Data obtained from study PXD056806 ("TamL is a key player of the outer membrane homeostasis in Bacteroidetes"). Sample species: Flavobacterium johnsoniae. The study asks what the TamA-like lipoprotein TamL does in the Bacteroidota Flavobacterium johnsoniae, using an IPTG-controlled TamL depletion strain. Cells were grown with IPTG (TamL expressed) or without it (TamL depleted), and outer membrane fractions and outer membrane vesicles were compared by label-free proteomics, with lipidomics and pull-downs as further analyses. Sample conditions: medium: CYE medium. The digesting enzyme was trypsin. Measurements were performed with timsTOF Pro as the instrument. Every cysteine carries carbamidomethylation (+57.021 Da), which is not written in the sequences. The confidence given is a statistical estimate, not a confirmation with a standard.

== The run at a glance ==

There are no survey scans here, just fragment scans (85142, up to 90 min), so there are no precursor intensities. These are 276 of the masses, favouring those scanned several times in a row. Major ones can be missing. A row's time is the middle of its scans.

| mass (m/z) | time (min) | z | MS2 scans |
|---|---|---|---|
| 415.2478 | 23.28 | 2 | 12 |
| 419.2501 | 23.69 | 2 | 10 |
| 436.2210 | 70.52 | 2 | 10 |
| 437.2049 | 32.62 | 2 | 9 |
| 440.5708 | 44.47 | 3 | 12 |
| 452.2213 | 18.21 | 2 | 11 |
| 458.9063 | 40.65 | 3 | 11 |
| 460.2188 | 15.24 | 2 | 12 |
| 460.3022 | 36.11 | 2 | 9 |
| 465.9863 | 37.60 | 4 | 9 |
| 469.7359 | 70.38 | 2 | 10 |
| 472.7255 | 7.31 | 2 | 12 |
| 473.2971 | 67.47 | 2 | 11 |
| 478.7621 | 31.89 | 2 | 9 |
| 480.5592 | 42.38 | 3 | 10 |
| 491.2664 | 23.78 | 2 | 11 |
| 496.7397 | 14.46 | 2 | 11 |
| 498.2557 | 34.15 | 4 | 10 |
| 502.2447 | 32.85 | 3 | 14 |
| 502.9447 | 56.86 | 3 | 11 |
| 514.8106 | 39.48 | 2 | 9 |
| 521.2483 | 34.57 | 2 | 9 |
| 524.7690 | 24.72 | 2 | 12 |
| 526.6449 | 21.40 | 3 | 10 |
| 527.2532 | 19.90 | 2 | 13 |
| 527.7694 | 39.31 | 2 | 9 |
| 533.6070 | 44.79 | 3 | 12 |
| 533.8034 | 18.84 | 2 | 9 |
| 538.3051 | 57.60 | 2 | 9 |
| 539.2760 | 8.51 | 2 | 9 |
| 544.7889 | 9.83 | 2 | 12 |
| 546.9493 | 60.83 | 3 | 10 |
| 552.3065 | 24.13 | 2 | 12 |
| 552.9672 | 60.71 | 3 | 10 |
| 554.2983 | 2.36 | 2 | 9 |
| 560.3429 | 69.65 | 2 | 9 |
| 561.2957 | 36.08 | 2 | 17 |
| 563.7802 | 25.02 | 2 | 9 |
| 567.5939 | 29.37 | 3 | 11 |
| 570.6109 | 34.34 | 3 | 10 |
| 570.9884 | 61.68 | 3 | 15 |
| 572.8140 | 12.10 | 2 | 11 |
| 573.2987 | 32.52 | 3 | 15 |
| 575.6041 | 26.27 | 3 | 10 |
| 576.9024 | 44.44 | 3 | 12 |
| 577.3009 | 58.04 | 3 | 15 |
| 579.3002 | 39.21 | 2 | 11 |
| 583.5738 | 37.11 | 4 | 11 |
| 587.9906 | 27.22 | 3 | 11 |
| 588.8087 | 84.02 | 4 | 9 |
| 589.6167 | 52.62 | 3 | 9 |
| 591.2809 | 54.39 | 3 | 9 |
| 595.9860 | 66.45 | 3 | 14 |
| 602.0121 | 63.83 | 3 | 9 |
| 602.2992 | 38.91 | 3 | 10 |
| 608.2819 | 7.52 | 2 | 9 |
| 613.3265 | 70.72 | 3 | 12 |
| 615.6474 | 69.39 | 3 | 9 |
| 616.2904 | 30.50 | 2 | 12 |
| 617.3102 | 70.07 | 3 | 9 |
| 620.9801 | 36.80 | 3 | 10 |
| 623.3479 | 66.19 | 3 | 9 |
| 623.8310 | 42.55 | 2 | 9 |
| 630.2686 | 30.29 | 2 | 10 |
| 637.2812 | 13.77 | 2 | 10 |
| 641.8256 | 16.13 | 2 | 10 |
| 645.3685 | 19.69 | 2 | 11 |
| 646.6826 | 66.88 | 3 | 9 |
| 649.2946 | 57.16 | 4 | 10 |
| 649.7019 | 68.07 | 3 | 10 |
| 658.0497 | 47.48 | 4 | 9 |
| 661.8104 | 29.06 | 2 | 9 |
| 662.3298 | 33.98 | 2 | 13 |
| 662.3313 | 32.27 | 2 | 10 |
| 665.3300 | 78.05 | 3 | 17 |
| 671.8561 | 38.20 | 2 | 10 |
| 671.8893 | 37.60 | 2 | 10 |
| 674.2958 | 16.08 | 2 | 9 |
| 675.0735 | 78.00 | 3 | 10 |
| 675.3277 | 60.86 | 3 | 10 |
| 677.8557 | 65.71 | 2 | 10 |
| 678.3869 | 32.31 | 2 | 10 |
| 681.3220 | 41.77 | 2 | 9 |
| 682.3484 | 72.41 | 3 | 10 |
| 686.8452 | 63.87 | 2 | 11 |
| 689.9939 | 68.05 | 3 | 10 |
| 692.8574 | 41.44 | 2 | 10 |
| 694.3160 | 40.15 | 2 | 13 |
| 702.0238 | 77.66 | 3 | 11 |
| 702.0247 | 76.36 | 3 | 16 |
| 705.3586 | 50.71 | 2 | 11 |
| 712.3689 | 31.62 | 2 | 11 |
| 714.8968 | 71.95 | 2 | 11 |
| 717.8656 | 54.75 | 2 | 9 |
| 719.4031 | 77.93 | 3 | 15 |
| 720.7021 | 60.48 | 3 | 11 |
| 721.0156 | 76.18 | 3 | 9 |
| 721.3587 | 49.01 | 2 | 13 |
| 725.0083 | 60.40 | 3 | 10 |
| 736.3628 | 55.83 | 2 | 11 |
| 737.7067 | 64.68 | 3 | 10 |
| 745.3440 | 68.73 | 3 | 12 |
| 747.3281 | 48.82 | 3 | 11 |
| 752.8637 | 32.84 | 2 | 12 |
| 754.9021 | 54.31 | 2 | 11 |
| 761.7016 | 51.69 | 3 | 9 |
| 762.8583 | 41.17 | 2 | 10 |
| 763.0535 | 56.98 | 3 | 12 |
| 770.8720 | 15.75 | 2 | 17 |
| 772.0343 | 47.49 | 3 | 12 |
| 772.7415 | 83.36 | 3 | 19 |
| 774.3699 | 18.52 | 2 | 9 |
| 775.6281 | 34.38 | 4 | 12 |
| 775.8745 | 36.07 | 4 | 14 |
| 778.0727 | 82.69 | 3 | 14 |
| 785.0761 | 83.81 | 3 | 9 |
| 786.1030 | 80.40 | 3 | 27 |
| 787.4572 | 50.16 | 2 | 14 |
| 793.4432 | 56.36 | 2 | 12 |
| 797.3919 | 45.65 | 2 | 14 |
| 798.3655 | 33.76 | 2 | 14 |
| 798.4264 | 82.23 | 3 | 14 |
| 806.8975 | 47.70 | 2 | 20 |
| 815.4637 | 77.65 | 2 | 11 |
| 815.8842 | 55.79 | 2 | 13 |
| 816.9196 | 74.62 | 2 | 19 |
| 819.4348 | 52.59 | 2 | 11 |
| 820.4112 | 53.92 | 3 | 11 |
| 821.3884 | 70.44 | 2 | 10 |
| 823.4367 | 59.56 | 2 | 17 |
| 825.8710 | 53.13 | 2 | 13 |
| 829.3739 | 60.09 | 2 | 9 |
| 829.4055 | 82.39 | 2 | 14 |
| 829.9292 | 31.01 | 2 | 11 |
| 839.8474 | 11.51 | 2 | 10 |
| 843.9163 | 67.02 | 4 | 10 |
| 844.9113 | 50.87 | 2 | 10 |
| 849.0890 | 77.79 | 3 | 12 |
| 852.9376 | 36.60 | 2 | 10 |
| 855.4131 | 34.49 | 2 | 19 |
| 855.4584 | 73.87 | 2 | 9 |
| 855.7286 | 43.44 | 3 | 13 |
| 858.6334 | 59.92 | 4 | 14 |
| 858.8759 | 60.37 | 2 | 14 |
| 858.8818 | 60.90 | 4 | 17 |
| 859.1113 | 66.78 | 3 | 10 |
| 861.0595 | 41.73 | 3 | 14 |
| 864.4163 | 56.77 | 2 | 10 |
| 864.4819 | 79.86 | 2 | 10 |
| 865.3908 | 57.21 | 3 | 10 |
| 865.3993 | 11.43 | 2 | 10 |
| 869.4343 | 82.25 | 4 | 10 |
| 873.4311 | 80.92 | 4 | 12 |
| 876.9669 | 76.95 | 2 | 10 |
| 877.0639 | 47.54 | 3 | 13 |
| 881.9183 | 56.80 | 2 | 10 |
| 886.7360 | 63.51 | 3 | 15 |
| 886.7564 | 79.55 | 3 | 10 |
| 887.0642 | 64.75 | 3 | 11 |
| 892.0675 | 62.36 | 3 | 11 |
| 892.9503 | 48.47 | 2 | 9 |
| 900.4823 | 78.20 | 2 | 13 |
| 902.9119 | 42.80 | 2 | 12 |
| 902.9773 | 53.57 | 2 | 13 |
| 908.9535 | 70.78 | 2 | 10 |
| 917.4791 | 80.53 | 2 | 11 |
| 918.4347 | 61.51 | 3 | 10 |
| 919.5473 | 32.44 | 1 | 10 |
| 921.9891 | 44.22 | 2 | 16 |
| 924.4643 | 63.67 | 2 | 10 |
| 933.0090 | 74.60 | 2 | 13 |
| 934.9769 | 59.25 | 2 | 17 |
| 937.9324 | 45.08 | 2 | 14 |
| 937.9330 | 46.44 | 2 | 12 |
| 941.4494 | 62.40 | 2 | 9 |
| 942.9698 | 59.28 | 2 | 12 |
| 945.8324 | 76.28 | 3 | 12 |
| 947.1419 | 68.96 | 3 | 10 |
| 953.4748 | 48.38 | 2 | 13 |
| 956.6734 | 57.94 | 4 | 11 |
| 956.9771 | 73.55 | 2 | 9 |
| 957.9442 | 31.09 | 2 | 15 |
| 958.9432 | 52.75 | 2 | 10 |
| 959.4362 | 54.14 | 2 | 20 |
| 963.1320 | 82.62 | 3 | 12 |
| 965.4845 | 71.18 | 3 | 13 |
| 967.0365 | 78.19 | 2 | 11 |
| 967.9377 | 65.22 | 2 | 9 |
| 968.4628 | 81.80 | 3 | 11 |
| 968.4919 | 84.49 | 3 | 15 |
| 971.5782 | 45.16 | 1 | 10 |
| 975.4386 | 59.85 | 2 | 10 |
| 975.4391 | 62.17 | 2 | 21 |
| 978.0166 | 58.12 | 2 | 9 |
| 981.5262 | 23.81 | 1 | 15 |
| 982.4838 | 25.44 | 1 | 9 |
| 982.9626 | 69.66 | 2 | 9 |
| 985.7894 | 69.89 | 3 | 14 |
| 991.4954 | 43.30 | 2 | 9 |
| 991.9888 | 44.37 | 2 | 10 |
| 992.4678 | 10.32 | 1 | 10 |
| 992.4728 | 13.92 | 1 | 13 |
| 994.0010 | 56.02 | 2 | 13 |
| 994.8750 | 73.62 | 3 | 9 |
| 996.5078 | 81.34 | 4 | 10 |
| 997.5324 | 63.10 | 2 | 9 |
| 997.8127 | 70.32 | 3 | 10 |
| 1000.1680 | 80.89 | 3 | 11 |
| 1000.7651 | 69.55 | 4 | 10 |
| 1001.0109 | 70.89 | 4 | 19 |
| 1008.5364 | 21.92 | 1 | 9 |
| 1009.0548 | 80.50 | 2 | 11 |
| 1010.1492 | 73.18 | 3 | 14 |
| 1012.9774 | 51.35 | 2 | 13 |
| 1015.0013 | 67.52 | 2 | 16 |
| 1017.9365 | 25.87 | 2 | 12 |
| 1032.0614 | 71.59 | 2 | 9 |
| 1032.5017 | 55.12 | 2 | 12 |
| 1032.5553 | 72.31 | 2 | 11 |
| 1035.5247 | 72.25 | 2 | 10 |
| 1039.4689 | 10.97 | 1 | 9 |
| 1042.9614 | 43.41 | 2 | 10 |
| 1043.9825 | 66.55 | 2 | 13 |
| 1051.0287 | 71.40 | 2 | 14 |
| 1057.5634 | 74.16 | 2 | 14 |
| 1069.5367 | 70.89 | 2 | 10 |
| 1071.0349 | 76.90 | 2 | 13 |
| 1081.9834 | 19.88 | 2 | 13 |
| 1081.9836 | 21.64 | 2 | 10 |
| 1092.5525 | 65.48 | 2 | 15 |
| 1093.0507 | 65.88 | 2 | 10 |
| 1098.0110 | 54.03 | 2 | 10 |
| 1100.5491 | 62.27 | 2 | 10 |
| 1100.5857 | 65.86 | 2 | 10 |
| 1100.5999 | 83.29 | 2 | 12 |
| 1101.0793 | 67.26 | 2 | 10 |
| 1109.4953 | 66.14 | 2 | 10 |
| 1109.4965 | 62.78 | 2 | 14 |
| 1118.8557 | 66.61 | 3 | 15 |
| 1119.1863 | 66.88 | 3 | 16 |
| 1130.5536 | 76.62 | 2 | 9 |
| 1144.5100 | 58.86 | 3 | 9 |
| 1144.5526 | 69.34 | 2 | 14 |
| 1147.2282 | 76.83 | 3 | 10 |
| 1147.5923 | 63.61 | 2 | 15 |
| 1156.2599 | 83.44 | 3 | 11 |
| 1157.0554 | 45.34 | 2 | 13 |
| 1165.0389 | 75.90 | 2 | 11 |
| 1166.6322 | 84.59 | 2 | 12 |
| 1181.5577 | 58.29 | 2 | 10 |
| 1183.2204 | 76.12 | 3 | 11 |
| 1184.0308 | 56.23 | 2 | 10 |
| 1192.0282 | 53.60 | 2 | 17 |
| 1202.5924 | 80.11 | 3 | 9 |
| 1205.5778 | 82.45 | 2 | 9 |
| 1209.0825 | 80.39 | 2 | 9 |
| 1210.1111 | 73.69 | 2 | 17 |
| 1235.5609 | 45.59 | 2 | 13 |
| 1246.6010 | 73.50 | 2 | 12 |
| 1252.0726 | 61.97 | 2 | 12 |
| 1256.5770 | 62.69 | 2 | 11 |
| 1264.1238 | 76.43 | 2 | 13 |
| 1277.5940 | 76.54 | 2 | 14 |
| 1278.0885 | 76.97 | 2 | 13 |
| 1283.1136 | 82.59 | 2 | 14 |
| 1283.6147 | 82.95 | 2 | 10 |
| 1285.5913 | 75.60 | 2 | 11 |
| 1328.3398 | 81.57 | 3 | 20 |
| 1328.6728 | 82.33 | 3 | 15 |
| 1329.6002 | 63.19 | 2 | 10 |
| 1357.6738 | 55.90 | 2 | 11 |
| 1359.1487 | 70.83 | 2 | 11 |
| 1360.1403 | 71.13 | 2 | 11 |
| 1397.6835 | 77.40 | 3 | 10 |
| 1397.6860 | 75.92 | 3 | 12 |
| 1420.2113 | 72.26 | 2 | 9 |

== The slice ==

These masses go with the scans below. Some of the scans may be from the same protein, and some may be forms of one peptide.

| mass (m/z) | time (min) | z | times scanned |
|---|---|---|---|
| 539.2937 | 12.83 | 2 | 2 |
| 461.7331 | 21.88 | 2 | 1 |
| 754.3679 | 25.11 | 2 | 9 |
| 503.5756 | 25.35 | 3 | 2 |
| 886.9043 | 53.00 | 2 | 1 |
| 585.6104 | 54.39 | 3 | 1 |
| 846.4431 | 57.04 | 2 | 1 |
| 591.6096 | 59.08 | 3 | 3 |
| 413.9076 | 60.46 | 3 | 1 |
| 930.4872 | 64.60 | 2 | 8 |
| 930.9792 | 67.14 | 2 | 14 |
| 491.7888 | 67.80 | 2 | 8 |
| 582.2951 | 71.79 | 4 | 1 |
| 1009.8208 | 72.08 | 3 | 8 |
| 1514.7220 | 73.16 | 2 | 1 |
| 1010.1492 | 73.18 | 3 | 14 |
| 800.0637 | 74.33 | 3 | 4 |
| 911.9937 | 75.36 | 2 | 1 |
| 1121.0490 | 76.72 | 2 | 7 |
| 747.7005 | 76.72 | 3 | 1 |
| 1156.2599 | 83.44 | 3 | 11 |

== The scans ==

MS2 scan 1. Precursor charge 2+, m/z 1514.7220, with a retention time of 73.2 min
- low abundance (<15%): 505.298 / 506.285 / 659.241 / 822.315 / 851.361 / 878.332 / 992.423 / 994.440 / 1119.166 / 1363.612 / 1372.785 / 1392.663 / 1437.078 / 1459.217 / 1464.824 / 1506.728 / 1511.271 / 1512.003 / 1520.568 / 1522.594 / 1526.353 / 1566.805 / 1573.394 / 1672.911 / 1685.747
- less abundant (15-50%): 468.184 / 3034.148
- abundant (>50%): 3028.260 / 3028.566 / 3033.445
Proposed peptides: {"DAN(+0.98)GHYYGISTIVTQENTNPLAYTQTR": "55%"}
Peak assignments: 659.241 [b6], 822.315 [b7], 992.423 [b9], 1392.663 [b13]

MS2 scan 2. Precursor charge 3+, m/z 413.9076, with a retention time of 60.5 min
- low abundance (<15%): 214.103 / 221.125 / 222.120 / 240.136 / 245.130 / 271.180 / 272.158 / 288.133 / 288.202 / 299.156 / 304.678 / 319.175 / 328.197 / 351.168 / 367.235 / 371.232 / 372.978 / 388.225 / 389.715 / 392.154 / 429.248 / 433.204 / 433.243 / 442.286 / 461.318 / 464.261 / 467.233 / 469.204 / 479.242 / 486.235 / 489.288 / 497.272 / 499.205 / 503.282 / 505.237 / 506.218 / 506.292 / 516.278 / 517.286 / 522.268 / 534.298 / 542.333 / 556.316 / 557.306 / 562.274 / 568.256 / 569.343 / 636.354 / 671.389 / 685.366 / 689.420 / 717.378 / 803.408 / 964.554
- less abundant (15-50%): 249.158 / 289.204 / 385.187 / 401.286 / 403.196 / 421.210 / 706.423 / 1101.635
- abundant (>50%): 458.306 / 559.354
Proposed peptides: {"EKYIFTGIIR": "99%"}
Peak assignments: 288.202 [y2], 401.286 [y3], 458.306 [y4], 559.354 [y5], 706.423 [y6], 328.197 [y8^3], 421.210 [b3], 534.298 [b4], 271.180 [y2-17], 542.333 [y5-17], 964.554 [y8-18], 240.136 [b2-18], 403.196 [b3-18], 516.278 [b4-18], 506.292 [a4], 272.158 [TGI internal]

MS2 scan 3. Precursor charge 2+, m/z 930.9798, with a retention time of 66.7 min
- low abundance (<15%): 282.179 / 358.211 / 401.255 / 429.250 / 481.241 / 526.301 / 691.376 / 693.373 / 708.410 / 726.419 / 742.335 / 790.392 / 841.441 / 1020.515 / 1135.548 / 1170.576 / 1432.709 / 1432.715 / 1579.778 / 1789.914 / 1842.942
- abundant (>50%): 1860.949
Proposed peptides: {"APLFPTVN(+0.98)GSGQPINYGK": "90%"}
Peak assignments: 481.241 [y4], 691.376 [y6], 1020.515 [y10], 1135.548 [y11], 1432.709 [y14], 1579.778 [y15], 790.392 [y15^2], 1789.914 [y17], 282.179 [b3], 429.250 [b4], 526.301 [b5], 726.419 [b7], 841.441 [b8], 1170.576 [b12], 708.410 [b7-18], 401.255 [a4], 1860.949 [precursor], 358.211 [PLF internal]

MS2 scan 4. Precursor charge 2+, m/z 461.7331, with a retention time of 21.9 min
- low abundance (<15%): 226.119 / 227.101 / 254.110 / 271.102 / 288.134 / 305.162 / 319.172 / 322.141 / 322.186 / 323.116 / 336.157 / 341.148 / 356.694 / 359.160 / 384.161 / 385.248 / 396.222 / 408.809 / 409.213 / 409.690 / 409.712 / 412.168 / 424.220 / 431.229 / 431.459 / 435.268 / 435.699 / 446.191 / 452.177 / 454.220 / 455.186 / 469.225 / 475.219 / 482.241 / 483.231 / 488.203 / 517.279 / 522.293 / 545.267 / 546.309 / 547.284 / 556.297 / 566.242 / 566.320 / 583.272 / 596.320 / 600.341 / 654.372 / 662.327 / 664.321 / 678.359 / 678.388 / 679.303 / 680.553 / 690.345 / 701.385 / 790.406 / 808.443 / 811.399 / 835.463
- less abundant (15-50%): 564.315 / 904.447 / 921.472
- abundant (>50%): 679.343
Proposed peptides: {"DKN(+0.98)ELFR": "95%"}
Peak assignments: 322.186 [y2], 435.268 [y3], 564.315 [y4], 679.343 [y5], 359.160 [b3], 488.203 [b4], 305.162 [y2-17], 546.309 [y4-18], 547.284 [y4-17], 662.327 [y5-17], 790.406 [y6-17], 226.119 [b2-18], 227.101 [b2-17], 341.148 [b3-18], 583.272 [b5-18]

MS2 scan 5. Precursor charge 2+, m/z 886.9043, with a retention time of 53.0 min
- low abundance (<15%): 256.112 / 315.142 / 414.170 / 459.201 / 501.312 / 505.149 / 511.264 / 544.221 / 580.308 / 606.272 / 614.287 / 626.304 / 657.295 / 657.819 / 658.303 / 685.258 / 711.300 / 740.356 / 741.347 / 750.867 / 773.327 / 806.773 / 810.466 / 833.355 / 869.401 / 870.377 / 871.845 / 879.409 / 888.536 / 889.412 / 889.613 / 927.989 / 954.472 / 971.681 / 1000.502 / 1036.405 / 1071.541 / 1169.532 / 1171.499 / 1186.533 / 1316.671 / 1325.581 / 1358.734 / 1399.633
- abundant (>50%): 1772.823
Proposed peptides: {"GTNWQDAIFNN(+0.98)HAQR": "55%", "GTNWQDAIFNNHAQ(+0.98)R": "40%"}
Same sequence; the site is what is uncertain.
Peak assignments under the best match: 626.304 [y5], 740.356 [y6], 1000.502 [y8], 1071.541 [y9], 657.819 [y11^2], 750.867 [y12^2], 459.201 [b4], 773.327 [b7], 1169.532 [y10-17], 685.258 [b6-17], 1772.823 [precursor]

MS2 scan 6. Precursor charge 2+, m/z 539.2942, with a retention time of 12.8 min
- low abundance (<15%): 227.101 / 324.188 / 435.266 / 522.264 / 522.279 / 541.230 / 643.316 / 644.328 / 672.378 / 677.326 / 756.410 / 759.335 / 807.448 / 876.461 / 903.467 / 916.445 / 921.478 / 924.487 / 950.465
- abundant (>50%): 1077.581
Proposed peptides: {"RDKNELFR": "90%"}
Peak assignments: 435.266 [y3], 921.478 [y7], 643.316 [b5], 903.467 [b7], 1077.581 [precursor]

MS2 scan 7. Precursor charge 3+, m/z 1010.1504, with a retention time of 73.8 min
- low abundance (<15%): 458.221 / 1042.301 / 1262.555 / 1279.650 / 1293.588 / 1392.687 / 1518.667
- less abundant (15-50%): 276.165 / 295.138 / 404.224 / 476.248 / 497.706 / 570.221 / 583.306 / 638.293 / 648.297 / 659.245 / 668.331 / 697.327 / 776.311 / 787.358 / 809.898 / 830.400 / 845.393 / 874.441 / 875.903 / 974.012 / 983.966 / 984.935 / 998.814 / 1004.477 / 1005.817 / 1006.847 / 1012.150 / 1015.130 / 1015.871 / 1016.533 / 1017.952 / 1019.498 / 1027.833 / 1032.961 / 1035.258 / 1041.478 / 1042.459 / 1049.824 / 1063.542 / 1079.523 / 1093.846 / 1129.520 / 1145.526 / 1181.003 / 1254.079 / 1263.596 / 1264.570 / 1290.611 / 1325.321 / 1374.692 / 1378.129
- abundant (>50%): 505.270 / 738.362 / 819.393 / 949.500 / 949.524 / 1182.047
Proposed peptides: {"DAN(+0.98)GHYYGISTIVTQENTNPLAYTQTR": "80%"}
Peak assignments: 276.165 [y2], 404.224 [y3], 505.270 [y4], 668.331 [y5], 949.500 [y8], 1063.542 [y9], 659.245 [b6], 1293.588 [b12], 875.903 [b16^2], 1145.526 [b21^2], 1262.555 [b23^2], 809.898 [y14-18^2], 638.293 [b12-18^2], 1254.079 [b23-17^2], 1004.477 [precursor-17^3], 458.221 [VTQE internal]

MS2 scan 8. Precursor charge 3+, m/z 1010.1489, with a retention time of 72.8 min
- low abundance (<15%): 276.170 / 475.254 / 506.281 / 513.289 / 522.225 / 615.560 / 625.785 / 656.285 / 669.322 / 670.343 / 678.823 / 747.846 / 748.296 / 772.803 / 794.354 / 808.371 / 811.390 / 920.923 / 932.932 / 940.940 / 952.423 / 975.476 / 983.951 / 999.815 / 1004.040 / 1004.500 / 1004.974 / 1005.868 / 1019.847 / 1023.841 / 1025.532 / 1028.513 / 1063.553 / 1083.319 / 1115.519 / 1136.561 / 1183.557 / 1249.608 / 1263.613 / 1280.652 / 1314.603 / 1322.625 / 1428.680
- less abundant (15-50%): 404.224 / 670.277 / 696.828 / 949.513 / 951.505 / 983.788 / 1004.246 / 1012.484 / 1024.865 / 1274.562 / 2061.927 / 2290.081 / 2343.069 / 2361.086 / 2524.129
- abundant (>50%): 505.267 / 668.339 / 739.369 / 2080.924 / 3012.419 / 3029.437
Proposed peptides: {"DAN(+0.98)GHYYGISTIVTQENTNPLAYTQTR": "80%", "DANGHYYGISTIVTQ(+0.98)ENTNPLAYTQTR": "5%"}
Same sequence; the site is what is uncertain.
Peak assignments under the best match: 276.170 [y2], 404.224 [y3], 505.267 [y4], 668.339 [y5], 739.369 [y6], 949.513 [y8], 475.254 [y8^2], 1063.553 [y9], 696.828 [b13^2], 811.390 [b15^2], 932.932 [b17^2], 2290.081 [b21], 2361.086 [b22], 2524.129 [b23], 2061.927 [b19-18], 2343.069 [b22-18]

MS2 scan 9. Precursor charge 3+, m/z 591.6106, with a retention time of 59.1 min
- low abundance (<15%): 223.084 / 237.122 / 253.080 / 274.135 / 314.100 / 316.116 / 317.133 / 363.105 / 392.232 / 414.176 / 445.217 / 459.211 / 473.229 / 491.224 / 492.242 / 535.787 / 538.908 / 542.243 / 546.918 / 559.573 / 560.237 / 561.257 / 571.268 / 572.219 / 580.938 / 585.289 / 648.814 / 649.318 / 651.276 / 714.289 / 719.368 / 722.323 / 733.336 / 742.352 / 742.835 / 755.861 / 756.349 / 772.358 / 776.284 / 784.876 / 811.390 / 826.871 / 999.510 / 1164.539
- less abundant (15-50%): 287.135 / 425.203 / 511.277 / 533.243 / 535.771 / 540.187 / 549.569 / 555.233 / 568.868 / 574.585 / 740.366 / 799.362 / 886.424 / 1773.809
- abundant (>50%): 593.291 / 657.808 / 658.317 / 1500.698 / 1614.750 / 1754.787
Proposed peptides: {"GTNWQ(+0.98)DAIFNNHAQR": "80%", "GTN(+0.98)WQDAIFNNHAQR": "10%", "GTNWQDAIFNNHAQR at M+1": "10%"}
Peak assignments under the best match: 511.277 [y4], 886.424 [y7], 999.510 [y8], 535.771 [y9^2], 593.291 [y10^2], 657.808 [y11^2], 1500.698 [y12], 1614.750 [y13], 722.323 [y6-17], 648.814 [y11-18^2], 742.352 [y12-17^2], 799.362 [y13-17^2], 316.116 [Q(+0.98)DA internal], 649.318 [y11-18^2 M+1]

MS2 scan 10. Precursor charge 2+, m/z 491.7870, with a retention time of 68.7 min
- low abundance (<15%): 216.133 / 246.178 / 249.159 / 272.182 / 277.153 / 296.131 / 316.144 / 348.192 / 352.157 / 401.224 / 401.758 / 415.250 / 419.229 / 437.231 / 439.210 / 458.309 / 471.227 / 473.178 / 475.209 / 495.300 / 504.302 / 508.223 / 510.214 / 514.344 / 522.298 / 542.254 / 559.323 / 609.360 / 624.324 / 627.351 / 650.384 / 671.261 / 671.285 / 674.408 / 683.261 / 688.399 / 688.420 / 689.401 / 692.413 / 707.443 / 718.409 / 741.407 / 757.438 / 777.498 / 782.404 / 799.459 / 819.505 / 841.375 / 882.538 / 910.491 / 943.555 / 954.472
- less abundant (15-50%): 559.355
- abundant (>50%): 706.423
Relative to scan 2, this peptide measures about 257.14 Da lighter. Shared peaks include that scan's y4, y5 and y6. Moved by the same mass: scan 2's b4 to 277.153 (b2 here).
Proposed peptides: {"YIFTGIIR": "99%"}
Peak assignments: 458.309 [y4], 559.355 [y5], 706.423 [y6], 819.505 [y7], 277.153 [b2], 688.420 [y6-18], 689.401 [y6-17], 249.159 [a2], 419.229 [IFTG internal]

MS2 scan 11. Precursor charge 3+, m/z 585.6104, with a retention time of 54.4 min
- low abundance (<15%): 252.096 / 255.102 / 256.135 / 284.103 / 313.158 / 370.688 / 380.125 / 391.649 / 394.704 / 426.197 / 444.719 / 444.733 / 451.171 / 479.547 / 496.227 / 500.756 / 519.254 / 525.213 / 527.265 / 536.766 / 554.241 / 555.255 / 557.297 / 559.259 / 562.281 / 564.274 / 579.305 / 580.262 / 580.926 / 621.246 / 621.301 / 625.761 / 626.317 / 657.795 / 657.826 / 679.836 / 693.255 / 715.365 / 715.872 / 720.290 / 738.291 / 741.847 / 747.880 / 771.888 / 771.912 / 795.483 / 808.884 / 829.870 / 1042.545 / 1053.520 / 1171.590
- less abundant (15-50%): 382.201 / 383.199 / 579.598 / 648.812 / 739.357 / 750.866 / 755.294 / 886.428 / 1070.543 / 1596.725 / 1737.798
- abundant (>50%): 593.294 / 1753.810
Proposed peptides: {"GTNWQ(-17.03)DAIFNNHAQR": "40%"}
Peak assignments: 313.158 [y5^2], 739.357 [y6], 886.428 [y7], 1070.543 [y9], 593.294 [y10^2], 648.812 [y11^2], 741.847 [y12^2], 1596.725 [y13], 1053.520 [y9-17], 527.265 [y9-17^2], 738.291 [b7-18], 579.598 [precursor-18^3]

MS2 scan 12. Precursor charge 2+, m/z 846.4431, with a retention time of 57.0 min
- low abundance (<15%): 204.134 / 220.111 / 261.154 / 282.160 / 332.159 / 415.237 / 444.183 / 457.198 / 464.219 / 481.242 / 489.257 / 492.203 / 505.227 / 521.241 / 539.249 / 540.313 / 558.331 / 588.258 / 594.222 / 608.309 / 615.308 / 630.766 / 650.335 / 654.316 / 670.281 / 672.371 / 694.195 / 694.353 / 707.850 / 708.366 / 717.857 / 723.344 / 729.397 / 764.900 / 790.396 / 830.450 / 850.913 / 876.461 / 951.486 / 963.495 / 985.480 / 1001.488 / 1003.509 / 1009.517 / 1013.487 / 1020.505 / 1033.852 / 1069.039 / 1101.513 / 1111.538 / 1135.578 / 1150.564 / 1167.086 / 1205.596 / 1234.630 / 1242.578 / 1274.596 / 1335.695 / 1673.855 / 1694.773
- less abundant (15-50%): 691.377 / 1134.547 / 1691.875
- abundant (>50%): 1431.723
Compared with scan 3, the neutral mass is about 169.07 Da lighter. Recurring here: that scan's y4, y6 and y10. Shifted by that mass: scan 3's b8 to 672.371 (b6 here), b12 to 1001.488 (b10 here).
Proposed peptides: {"LFPTVNGSGQPINYGK": "99%"}
Peak assignments: 204.134 [y2], 481.242 [y4], 691.377 [y6], 876.461 [y8], 963.495 [y9], 1020.505 [y10], 1134.547 [y11], 1431.723 [y14], 558.331 [b5], 672.371 [b6], 729.397 [b7], 1001.488 [b10], 464.219 [y4-17], 608.309 [y12-18^2], 707.850 [y14-17^2], 540.313 [b5-18], 1691.875 [precursor]

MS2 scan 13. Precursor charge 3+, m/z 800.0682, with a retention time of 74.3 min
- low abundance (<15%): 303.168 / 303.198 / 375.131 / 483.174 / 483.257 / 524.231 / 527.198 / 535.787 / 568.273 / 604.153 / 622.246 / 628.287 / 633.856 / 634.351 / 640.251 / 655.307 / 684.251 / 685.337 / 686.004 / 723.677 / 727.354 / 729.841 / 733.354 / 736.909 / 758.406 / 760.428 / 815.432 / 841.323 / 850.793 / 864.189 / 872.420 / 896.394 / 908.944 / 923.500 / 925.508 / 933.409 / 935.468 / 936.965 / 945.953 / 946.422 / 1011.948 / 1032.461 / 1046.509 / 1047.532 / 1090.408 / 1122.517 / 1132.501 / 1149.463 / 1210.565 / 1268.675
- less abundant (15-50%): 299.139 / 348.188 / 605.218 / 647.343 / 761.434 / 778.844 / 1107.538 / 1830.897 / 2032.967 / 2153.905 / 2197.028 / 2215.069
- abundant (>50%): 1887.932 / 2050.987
Proposed peptides: {"LAYYGSDNFTPVFYLN(+0.98)GATKR": "90%"}
Peak assignments: 647.343 [y6], 760.428 [y7], 923.500 [y8], 535.787 [y9^2], 633.856 [y11^2], 1830.897 [y16], 1887.932 [y17], 2050.987 [y18], 1107.538 [y19^2], 348.188 [b3], 568.273 [b5], 655.307 [b6], 1132.501 [b10], 935.468 [y17-18^2], 2032.967 [y18-18], 2197.028 [y19-17]

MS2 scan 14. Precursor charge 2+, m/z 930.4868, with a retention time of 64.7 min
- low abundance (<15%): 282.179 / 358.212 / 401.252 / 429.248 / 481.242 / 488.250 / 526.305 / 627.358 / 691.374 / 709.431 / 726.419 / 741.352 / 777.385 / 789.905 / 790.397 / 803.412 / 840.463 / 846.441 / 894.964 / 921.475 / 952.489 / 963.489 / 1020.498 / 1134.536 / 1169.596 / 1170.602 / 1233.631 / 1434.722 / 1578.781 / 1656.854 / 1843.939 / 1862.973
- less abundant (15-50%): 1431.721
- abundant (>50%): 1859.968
Compared with scan 3, this peptide measures about 0.99 Da lighter. Recurring here: scan 3's b3, b4, b5, b7, y4, y6 and y10. Moved by the same mass, divided by the ion's charge: that scan's b8 to 840.463, b12 to 1169.596, y14 to 1431.721, y15 to 1578.781, y15^2 to 789.905.
Proposed peptides: {"APLFPTVNGSGQPINYGK": "99%"}
Peak assignments: 481.242 [y4], 691.374 [y6], 963.489 [y9], 1020.498 [y10], 1134.536 [y11], 1233.631 [y12], 1431.721 [y14], 1578.781 [y15], 789.905 [y15^2], 846.441 [y16^2], 894.964 [y17^2], 282.179 [b3], 429.248 [b4], 526.305 [b5], 627.358 [b6], 726.419 [b7], 840.463 [b8], 1169.596 [b12], 1656.854 [b16], 401.252 [a4], 921.475 [precursor-18^2], 1859.968 [precursor], 358.212 [PLF internal], 488.250 [PINY internal], 1170.602 [b12 M+1]

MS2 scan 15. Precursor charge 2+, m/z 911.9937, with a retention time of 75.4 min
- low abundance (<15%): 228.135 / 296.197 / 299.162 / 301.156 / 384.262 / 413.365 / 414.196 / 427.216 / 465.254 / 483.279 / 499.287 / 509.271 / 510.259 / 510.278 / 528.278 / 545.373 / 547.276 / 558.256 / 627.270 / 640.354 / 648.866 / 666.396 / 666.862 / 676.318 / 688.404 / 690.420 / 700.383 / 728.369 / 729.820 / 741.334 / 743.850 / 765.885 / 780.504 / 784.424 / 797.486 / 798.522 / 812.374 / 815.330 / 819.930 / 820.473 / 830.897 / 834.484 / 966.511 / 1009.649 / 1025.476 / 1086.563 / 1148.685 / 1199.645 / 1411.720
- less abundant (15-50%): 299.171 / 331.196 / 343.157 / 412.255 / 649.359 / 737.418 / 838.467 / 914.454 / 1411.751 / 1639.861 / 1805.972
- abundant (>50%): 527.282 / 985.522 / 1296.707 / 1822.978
Proposed peptides: {"AINLDPLTPVIETDPSK": "99%"}
Peak assignments: 331.196 [y3], 547.276 [y5], 676.318 [y6], 985.522 [y9], 1086.563 [y10], 1199.645 [y11], 1296.707 [y12], 648.866 [y12^2], 1411.720 [y13], 819.930 [y15^2], 299.171 [b3], 412.255 [b4], 527.282 [b5], 737.418 [b7], 838.467 [b8], 640.354 [y12-17^2], 509.271 [b5-18], 510.259 [b5-17], 384.262 [a4], 499.287 [a5], 1822.978 [precursor], 228.135 [IN internal], 427.216 [DPLT internal]

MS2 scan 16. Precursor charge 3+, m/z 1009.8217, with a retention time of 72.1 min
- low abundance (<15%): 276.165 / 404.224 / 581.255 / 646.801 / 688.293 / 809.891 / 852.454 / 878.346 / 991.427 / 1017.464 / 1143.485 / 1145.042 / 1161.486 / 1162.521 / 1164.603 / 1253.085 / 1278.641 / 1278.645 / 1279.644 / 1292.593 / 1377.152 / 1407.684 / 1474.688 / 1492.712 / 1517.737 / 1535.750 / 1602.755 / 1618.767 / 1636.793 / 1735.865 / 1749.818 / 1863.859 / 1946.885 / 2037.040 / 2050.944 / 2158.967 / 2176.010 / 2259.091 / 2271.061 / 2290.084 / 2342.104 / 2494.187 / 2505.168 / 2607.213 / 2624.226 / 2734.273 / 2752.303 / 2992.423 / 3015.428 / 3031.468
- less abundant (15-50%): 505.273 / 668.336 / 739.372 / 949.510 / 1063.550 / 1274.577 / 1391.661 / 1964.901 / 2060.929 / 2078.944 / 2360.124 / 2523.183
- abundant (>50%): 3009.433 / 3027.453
Proposed peptides: {"DANGHYYGISTIVTQENTNPLAYTQTR": "99%"}
Peak assignments: 276.165 [y2], 404.224 [y3], 505.273 [y4], 668.336 [y5], 739.372 [y6], 852.454 [y7], 949.510 [y8], 1063.550 [y9], 1164.603 [y10], 1278.645 [y11], 1407.684 [y12], 1535.750 [y13], 1636.793 [y14], 1735.865 [y15], 2037.040 [y18], 878.346 [b8], 991.427 [b9], 1292.593 [b12], 646.801 [b12^2], 1391.661 [b13], 1492.712 [b14], 1749.818 [b16], 1863.859 [b17], 1964.901 [b18], 2078.944 [b19], 2176.010 [b20], 1145.042 [b21^2], 2360.124 [b22], 2523.183 [b23], 2624.226 [b24], 2752.303 [b25], 1517.737 [y13-18], 1618.767 [y14-18], 809.891 [y14-18^2], 1161.486 [b11-18], 581.255 [b11-18^2], 1274.577 [b12-18], 1474.688 [b14-18], 1602.755 [b15-18], 1946.885 [b18-18], 2060.929 [b19-18], 2158.967 [b20-17], 2271.061 [b21-18], 2342.104 [b22-18], 2505.168 [b23-18], 1253.085 [b23-18^2], 2607.213 [b24-17], 2734.273 [b25-18], 2050.944 [a19], 3027.453 [precursor]

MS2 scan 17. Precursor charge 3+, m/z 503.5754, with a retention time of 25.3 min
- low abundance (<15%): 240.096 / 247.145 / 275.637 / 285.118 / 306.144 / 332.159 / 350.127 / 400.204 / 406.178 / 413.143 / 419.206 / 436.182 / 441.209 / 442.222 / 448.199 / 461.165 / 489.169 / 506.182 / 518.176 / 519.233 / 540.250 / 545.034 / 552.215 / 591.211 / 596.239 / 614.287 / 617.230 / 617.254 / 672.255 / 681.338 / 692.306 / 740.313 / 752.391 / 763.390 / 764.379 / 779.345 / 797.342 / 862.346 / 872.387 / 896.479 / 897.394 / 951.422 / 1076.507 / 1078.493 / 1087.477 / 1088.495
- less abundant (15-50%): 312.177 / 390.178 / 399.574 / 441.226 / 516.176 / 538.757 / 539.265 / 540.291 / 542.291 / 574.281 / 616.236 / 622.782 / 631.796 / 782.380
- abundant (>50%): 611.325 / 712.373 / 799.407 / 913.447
Proposed peptides: {"FVN(+0.98)AYNSTAVEHR": "99%"}
Peak assignments: 312.177 [y2], 441.226 [y3], 540.291 [y4], 611.325 [y5], 712.373 [y6], 799.407 [y7], 400.204 [y7^2], 913.447 [y8], 1076.507 [y9], 538.757 [y9^2], 574.281 [y10^2], 631.796 [y11^2], 681.338 [y12^2], 247.145 [b2], 797.342 [b7], 782.380 [y7-17], 622.782 [y11-18^2], 692.306 [b6-18], 779.345 [b7-18], 951.422 [b9-18], 436.182 [AYNS internal]

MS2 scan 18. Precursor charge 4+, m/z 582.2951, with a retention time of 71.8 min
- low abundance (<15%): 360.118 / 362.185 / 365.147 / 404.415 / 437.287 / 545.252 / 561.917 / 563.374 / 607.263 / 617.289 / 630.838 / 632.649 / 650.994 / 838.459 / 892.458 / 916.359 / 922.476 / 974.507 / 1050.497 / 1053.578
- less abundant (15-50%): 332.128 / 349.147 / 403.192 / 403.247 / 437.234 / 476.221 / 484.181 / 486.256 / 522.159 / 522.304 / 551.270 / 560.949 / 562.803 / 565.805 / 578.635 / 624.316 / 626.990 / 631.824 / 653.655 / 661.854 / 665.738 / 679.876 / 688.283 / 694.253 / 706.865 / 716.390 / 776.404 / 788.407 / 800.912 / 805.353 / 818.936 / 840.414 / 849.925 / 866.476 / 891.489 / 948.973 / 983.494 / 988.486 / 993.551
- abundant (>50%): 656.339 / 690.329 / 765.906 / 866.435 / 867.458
Proposed peptides: {"FVNAYNSTAVEHRVESLFSR": "90%"}
Peak assignments: 522.304 [y4], 993.551 [y8], 565.805 [y9^2], 765.906 [y13^2], 866.435 [y15^2], 983.494 [y17^2], 706.865 [y12-17^2], 800.912 [y14-17^2], 1050.497 [b10-17], 365.147 [YNS internal]

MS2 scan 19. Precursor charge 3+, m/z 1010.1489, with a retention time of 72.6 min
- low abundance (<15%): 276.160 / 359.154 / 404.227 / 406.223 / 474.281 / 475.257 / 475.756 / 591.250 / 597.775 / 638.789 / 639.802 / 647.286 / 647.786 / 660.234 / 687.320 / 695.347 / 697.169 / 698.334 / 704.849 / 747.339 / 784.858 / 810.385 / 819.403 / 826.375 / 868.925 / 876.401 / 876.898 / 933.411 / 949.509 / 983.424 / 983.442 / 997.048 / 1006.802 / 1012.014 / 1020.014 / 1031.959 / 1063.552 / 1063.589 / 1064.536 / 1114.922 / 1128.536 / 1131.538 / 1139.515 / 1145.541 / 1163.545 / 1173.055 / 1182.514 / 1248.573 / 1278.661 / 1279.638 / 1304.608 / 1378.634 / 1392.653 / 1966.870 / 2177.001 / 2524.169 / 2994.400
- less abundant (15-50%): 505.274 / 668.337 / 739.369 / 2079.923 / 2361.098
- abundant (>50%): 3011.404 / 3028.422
Compared with scan 16, the neutral mass is about 0.98 Da heavier. The peaks in common include that scan's y3, y4, y5, y6, y8, y9 and y11. Moved by the same mass, divided by the ion's charge: that scan's b12^2 to 647.286, b13 to 1392.653, b19 to 2079.923, b20 to 2177.001, b21^2 to 1145.541.
Proposed peptides: {"DAN(+0.98)GHYYGISTIVTQENTNPLAYTQTR": "70%"}
Peak assignments: 404.227 [y3], 505.274 [y4], 668.337 [y5], 739.369 [y6], 949.509 [y8], 475.257 [y8^2], 1063.552 [y9], 1278.661 [y11], 647.286 [b12^2], 1392.653 [b13], 747.339 [b14^2], 983.442 [b18^2], 2079.923 [b19], 2177.001 [b20], 1145.541 [b21^2], 2361.098 [b22], 2524.169 [b23], 695.347 [y12-18^2], 810.385 [y14-17^2], 638.789 [b12-17^2], 1031.959 [b19-17^2], 1304.608 [b24-17^2], 3028.422 [precursor], 359.154 [TQE internal], 647.786 [b12^2 M+1]

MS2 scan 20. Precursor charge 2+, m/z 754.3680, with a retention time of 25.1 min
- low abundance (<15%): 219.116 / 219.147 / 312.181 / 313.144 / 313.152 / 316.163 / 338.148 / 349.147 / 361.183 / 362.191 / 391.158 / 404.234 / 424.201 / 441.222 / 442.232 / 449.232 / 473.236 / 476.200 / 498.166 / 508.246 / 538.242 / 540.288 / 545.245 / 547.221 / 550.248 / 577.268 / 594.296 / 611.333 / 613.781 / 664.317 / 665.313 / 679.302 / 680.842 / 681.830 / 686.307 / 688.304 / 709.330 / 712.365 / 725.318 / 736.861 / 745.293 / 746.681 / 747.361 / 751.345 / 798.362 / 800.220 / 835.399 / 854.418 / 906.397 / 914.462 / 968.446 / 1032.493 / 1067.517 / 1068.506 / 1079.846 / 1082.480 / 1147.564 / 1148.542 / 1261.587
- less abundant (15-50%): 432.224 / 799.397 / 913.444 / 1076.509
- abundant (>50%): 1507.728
Relative to scan 17, this peptide measures about 0.98 Da lighter. Shared peaks include scan 17's y2, y3, y4, y5, y6, y7, y8 and y9. Shifted by that mass, divided by the ion's charge: scan 17's y12^2 to 680.842.
Proposed peptides: {"FVNAYNSTAVEHR": "99%"}
Peak assignments: 312.181 [y2], 441.222 [y3], 540.288 [y4], 611.333 [y5], 712.365 [y6], 799.397 [y7], 913.444 [y8], 1076.509 [y9], 1147.564 [y10], 1261.587 [y11], 680.842 [y12^2], 361.183 [b3], 432.224 [b4], 709.330 [b6], 968.446 [b9], 1067.517 [b10], 424.201 [y3-17], 594.296 [y5-17], 577.268 [b5-18], 219.147 [a2], 1507.728 [precursor], 349.147 [NAY internal]

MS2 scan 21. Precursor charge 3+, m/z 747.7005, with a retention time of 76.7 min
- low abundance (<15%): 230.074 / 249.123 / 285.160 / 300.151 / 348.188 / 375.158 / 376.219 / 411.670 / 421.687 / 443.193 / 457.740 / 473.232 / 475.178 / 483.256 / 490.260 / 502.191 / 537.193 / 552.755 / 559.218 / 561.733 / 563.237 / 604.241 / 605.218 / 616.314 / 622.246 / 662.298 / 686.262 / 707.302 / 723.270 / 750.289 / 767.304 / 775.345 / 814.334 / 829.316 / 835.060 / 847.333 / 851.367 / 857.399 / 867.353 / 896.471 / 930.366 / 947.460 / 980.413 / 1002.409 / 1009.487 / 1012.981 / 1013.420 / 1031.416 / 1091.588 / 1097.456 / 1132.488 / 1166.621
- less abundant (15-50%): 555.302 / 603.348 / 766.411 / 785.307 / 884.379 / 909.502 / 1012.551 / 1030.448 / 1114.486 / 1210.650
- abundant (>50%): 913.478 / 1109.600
Against scan 13, this peptide measures about 157.10 Da lighter. Recurring here: scan 13's b3 and b10. Shifted by that mass, divided by the ion's charge: scan 13's y8 to 766.411 (y7 here), y11^2 to 555.302 (y10^2 here).
Proposed peptides: {"LAYYGSDNFTPVFYLNGATK": "99%"}
Peak assignments: 376.219 [y4], 490.260 [y5], 603.348 [y6], 766.411 [y7], 913.478 [y8], 1012.551 [y9], 1109.600 [y10], 555.302 [y10^2], 1210.650 [y11], 947.460 [y17^2], 348.188 [b3], 884.379 [b8], 1132.488 [b10], 473.232 [y5-17], 1091.588 [y10-18], 857.399 [y16-17^2], 867.353 [b8-17], 1013.420 [b9-18], 1114.486 [b10-18], 249.123 [FT internal]

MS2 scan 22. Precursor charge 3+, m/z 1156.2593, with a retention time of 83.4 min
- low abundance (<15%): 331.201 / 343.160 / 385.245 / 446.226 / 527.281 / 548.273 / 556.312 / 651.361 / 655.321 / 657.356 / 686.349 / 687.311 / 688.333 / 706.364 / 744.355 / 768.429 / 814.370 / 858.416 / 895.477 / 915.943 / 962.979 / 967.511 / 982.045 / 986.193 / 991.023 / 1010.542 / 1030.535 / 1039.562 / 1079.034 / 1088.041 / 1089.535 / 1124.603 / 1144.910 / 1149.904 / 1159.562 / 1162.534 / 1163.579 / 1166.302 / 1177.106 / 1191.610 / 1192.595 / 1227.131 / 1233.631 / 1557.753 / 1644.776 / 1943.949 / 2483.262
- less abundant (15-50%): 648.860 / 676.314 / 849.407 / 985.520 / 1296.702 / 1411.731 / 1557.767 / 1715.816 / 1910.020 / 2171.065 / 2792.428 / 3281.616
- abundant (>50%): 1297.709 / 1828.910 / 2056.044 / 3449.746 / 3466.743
Compared with scan 15, the neutral mass is about 1643.78 Da heavier. Shared peaks include that scan's y3, y6, y9, y12, y12^2 and y13. Shifted by that mass: scan 15's b4 to 2056.044 (b21 here), b5 to 2171.065 (b22 here).
Proposed peptides: {"TIGIGNTNDEFGGPLASAINLDPLTPVIETDPSK": "90%"}
Peak assignments: 331.201 [y3], 446.226 [y4], 676.314 [y6], 985.520 [y9], 1296.702 [y12], 648.860 [y12^2], 1411.731 [y13], 706.364 [y13^2], 1910.020 [y18], 991.023 [y19^2], 1124.603 [y22^2], 385.245 [b4], 556.312 [b6], 657.356 [b7], 1162.534 [b11], 1557.753 [b16], 1644.776 [b17], 1715.816 [b18], 1828.910 [b19], 2056.044 [b21], 2171.065 [b22], 967.511 [y9-18], 2792.428 [y27-18], 3466.743 [precursor], 343.160 [NLD internal]

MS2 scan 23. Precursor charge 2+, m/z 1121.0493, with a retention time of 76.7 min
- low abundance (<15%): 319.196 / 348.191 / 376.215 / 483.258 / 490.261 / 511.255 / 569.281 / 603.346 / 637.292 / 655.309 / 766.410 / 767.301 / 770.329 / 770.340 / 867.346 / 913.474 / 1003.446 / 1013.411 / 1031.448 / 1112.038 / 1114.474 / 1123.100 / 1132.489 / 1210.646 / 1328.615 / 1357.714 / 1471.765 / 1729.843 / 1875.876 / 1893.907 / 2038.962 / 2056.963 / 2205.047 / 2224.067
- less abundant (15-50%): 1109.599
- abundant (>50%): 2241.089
Same neutral mass as scan 21, in a different charge state and at about the same time. Recurring here: scan 21's b10, y4, y5, y6, y7, y8, y10 and y11.
Proposed peptides: {"LAYYGSDNFTPVFYLNGATK": "99%"}
Peak assignments: 319.196 [y3], 376.215 [y4], 490.261 [y5], 603.346 [y6], 766.410 [y7], 913.474 [y8], 1109.599 [y10], 1210.646 [y11], 1357.714 [y12], 1471.765 [y13], 1893.907 [y17], 2056.963 [y18], 348.191 [b3], 511.255 [b4], 655.309 [b6], 770.340 [b7], 1031.448 [b9], 1132.489 [b10], 1328.615 [b12], 1875.876 [y17-18], 2038.962 [y18-18], 637.292 [b6-18], 867.346 [b8-17], 1114.474 [b10-18], 483.258 [a4], 1003.446 [a9], 1112.038 [precursor-18^2], 2241.089 [precursor]

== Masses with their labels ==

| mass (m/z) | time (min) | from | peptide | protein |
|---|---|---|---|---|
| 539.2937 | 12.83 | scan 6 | RDKNELFR | TonB-linked outer membrane protein, SusC/RagA family (A0A1M5GE35) |
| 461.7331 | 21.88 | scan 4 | DKN(+0.98)ELFR | TonB-linked outer membrane protein, SusC/RagA family (A0A1M5GE35) |
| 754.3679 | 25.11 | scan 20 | FVNAYNSTAVEHR | TonB-linked outer membrane protein, SusC/RagA family (A0A1M5GE35) |
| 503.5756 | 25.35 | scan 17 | FVN(+0.98)AYNSTAVEHR | TonB-linked outer membrane protein, SusC/RagA family (A0A1M5GE35) |
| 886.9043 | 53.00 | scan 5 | GTNWQDAIFNN(+0.98)HAQR (site uncertain) | TonB-linked outer membrane protein, SusC/RagA family (A0A1M5GE35) |
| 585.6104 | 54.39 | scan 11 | GTNWQ(-17.03)DAIFNNHAQR (only a guess) | TonB-linked outer membrane protein, SusC/RagA family (A0A1M5GE35), if the peptide is right |
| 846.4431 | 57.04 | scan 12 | LFPTVNGSGQPINYGK | TonB-linked outer membrane protein, SusC/RagA family (A0A1M5GE35) |
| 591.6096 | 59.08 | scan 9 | GTNWQ(+0.98)DAIFNNHAQR (modification uncertain) | TonB-linked outer membrane protein, SusC/RagA family (A0A1M5GE35) |
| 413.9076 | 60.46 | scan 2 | EKYIFTGIIR | TonB-linked outer membrane protein, SusC/RagA family (A0A1M5GE35) |
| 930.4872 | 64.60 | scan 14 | APLFPTVNGSGQPINYGK | TonB-linked outer membrane protein, SusC/RagA family (A0A1M5GE35) |
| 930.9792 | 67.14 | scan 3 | APLFPTVN(+0.98)GSGQPINYGK | TonB-linked outer membrane protein, SusC/RagA family (A0A1M5GE35) |
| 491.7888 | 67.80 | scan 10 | YIFTGIIR | TonB-linked outer membrane protein, SusC/RagA family (A0A1M5GE35) |
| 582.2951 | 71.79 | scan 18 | FVNAYNSTAVEHRVESLFSR | TonB-linked outer membrane protein, SusC/RagA family (A0A1M5GE35) |
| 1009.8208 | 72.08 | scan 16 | DANGHYYGISTIVTQENTNPLAYTQTR | TonB-linked outer membrane protein, SusC/RagA family (A0A1M5GE35) |
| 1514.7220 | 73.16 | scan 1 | DAN(+0.98)GHYYGISTIVTQENTNPLAYTQTR (uncertain) | TonB-linked outer membrane protein, SusC/RagA family (A0A1M5GE35), if the peptide is right |
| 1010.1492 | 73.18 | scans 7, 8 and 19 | DAN(+0.98)GHYYGISTIVTQENTNPLAYTQTR (uncertain) | TonB-linked outer membrane protein, SusC/RagA family (A0A1M5GE35), if the peptide is right |
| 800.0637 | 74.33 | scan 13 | LAYYGSDNFTPVFYLN(+0.98)GATKR | TonB-linked outer membrane protein, SusC/RagA family (A0A1M5GE35) |
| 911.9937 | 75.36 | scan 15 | AINLDPLTPVIETDPSK | TonB-linked outer membrane protein, SusC/RagA family (A0A1M5GE35) |
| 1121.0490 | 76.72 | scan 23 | LAYYGSDNFTPVFYLNGATK | TonB-linked outer membrane protein, SusC/RagA family (A0A1M5GE35) |
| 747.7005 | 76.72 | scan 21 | LAYYGSDNFTPVFYLNGATK | TonB-linked outer membrane protein, SusC/RagA family (A0A1M5GE35) |
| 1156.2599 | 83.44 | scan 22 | TIGIGNTNDEFGGPLASAINLDPLTPVIETDPSK | TonB-linked outer membrane protein, SusC/RagA family (A0A1M5GE35) |

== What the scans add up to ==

- Scans 2, 3, 4, 5, 6, 8, 9, 10, 12, 13, 14, 15, 16, 17, 18, 20, 21, 22 and 23: 14 peptides of TonB-linked outer membrane protein, SusC/RagA family (SAMN05444388_101374, A0A1M5GE35). These scans cover residues 274-306, 372-405, 420-446, 480-507, 576-595 and 602-611 of its 1049 residues. Scans 1, 7, 11 and 19 may belong here too.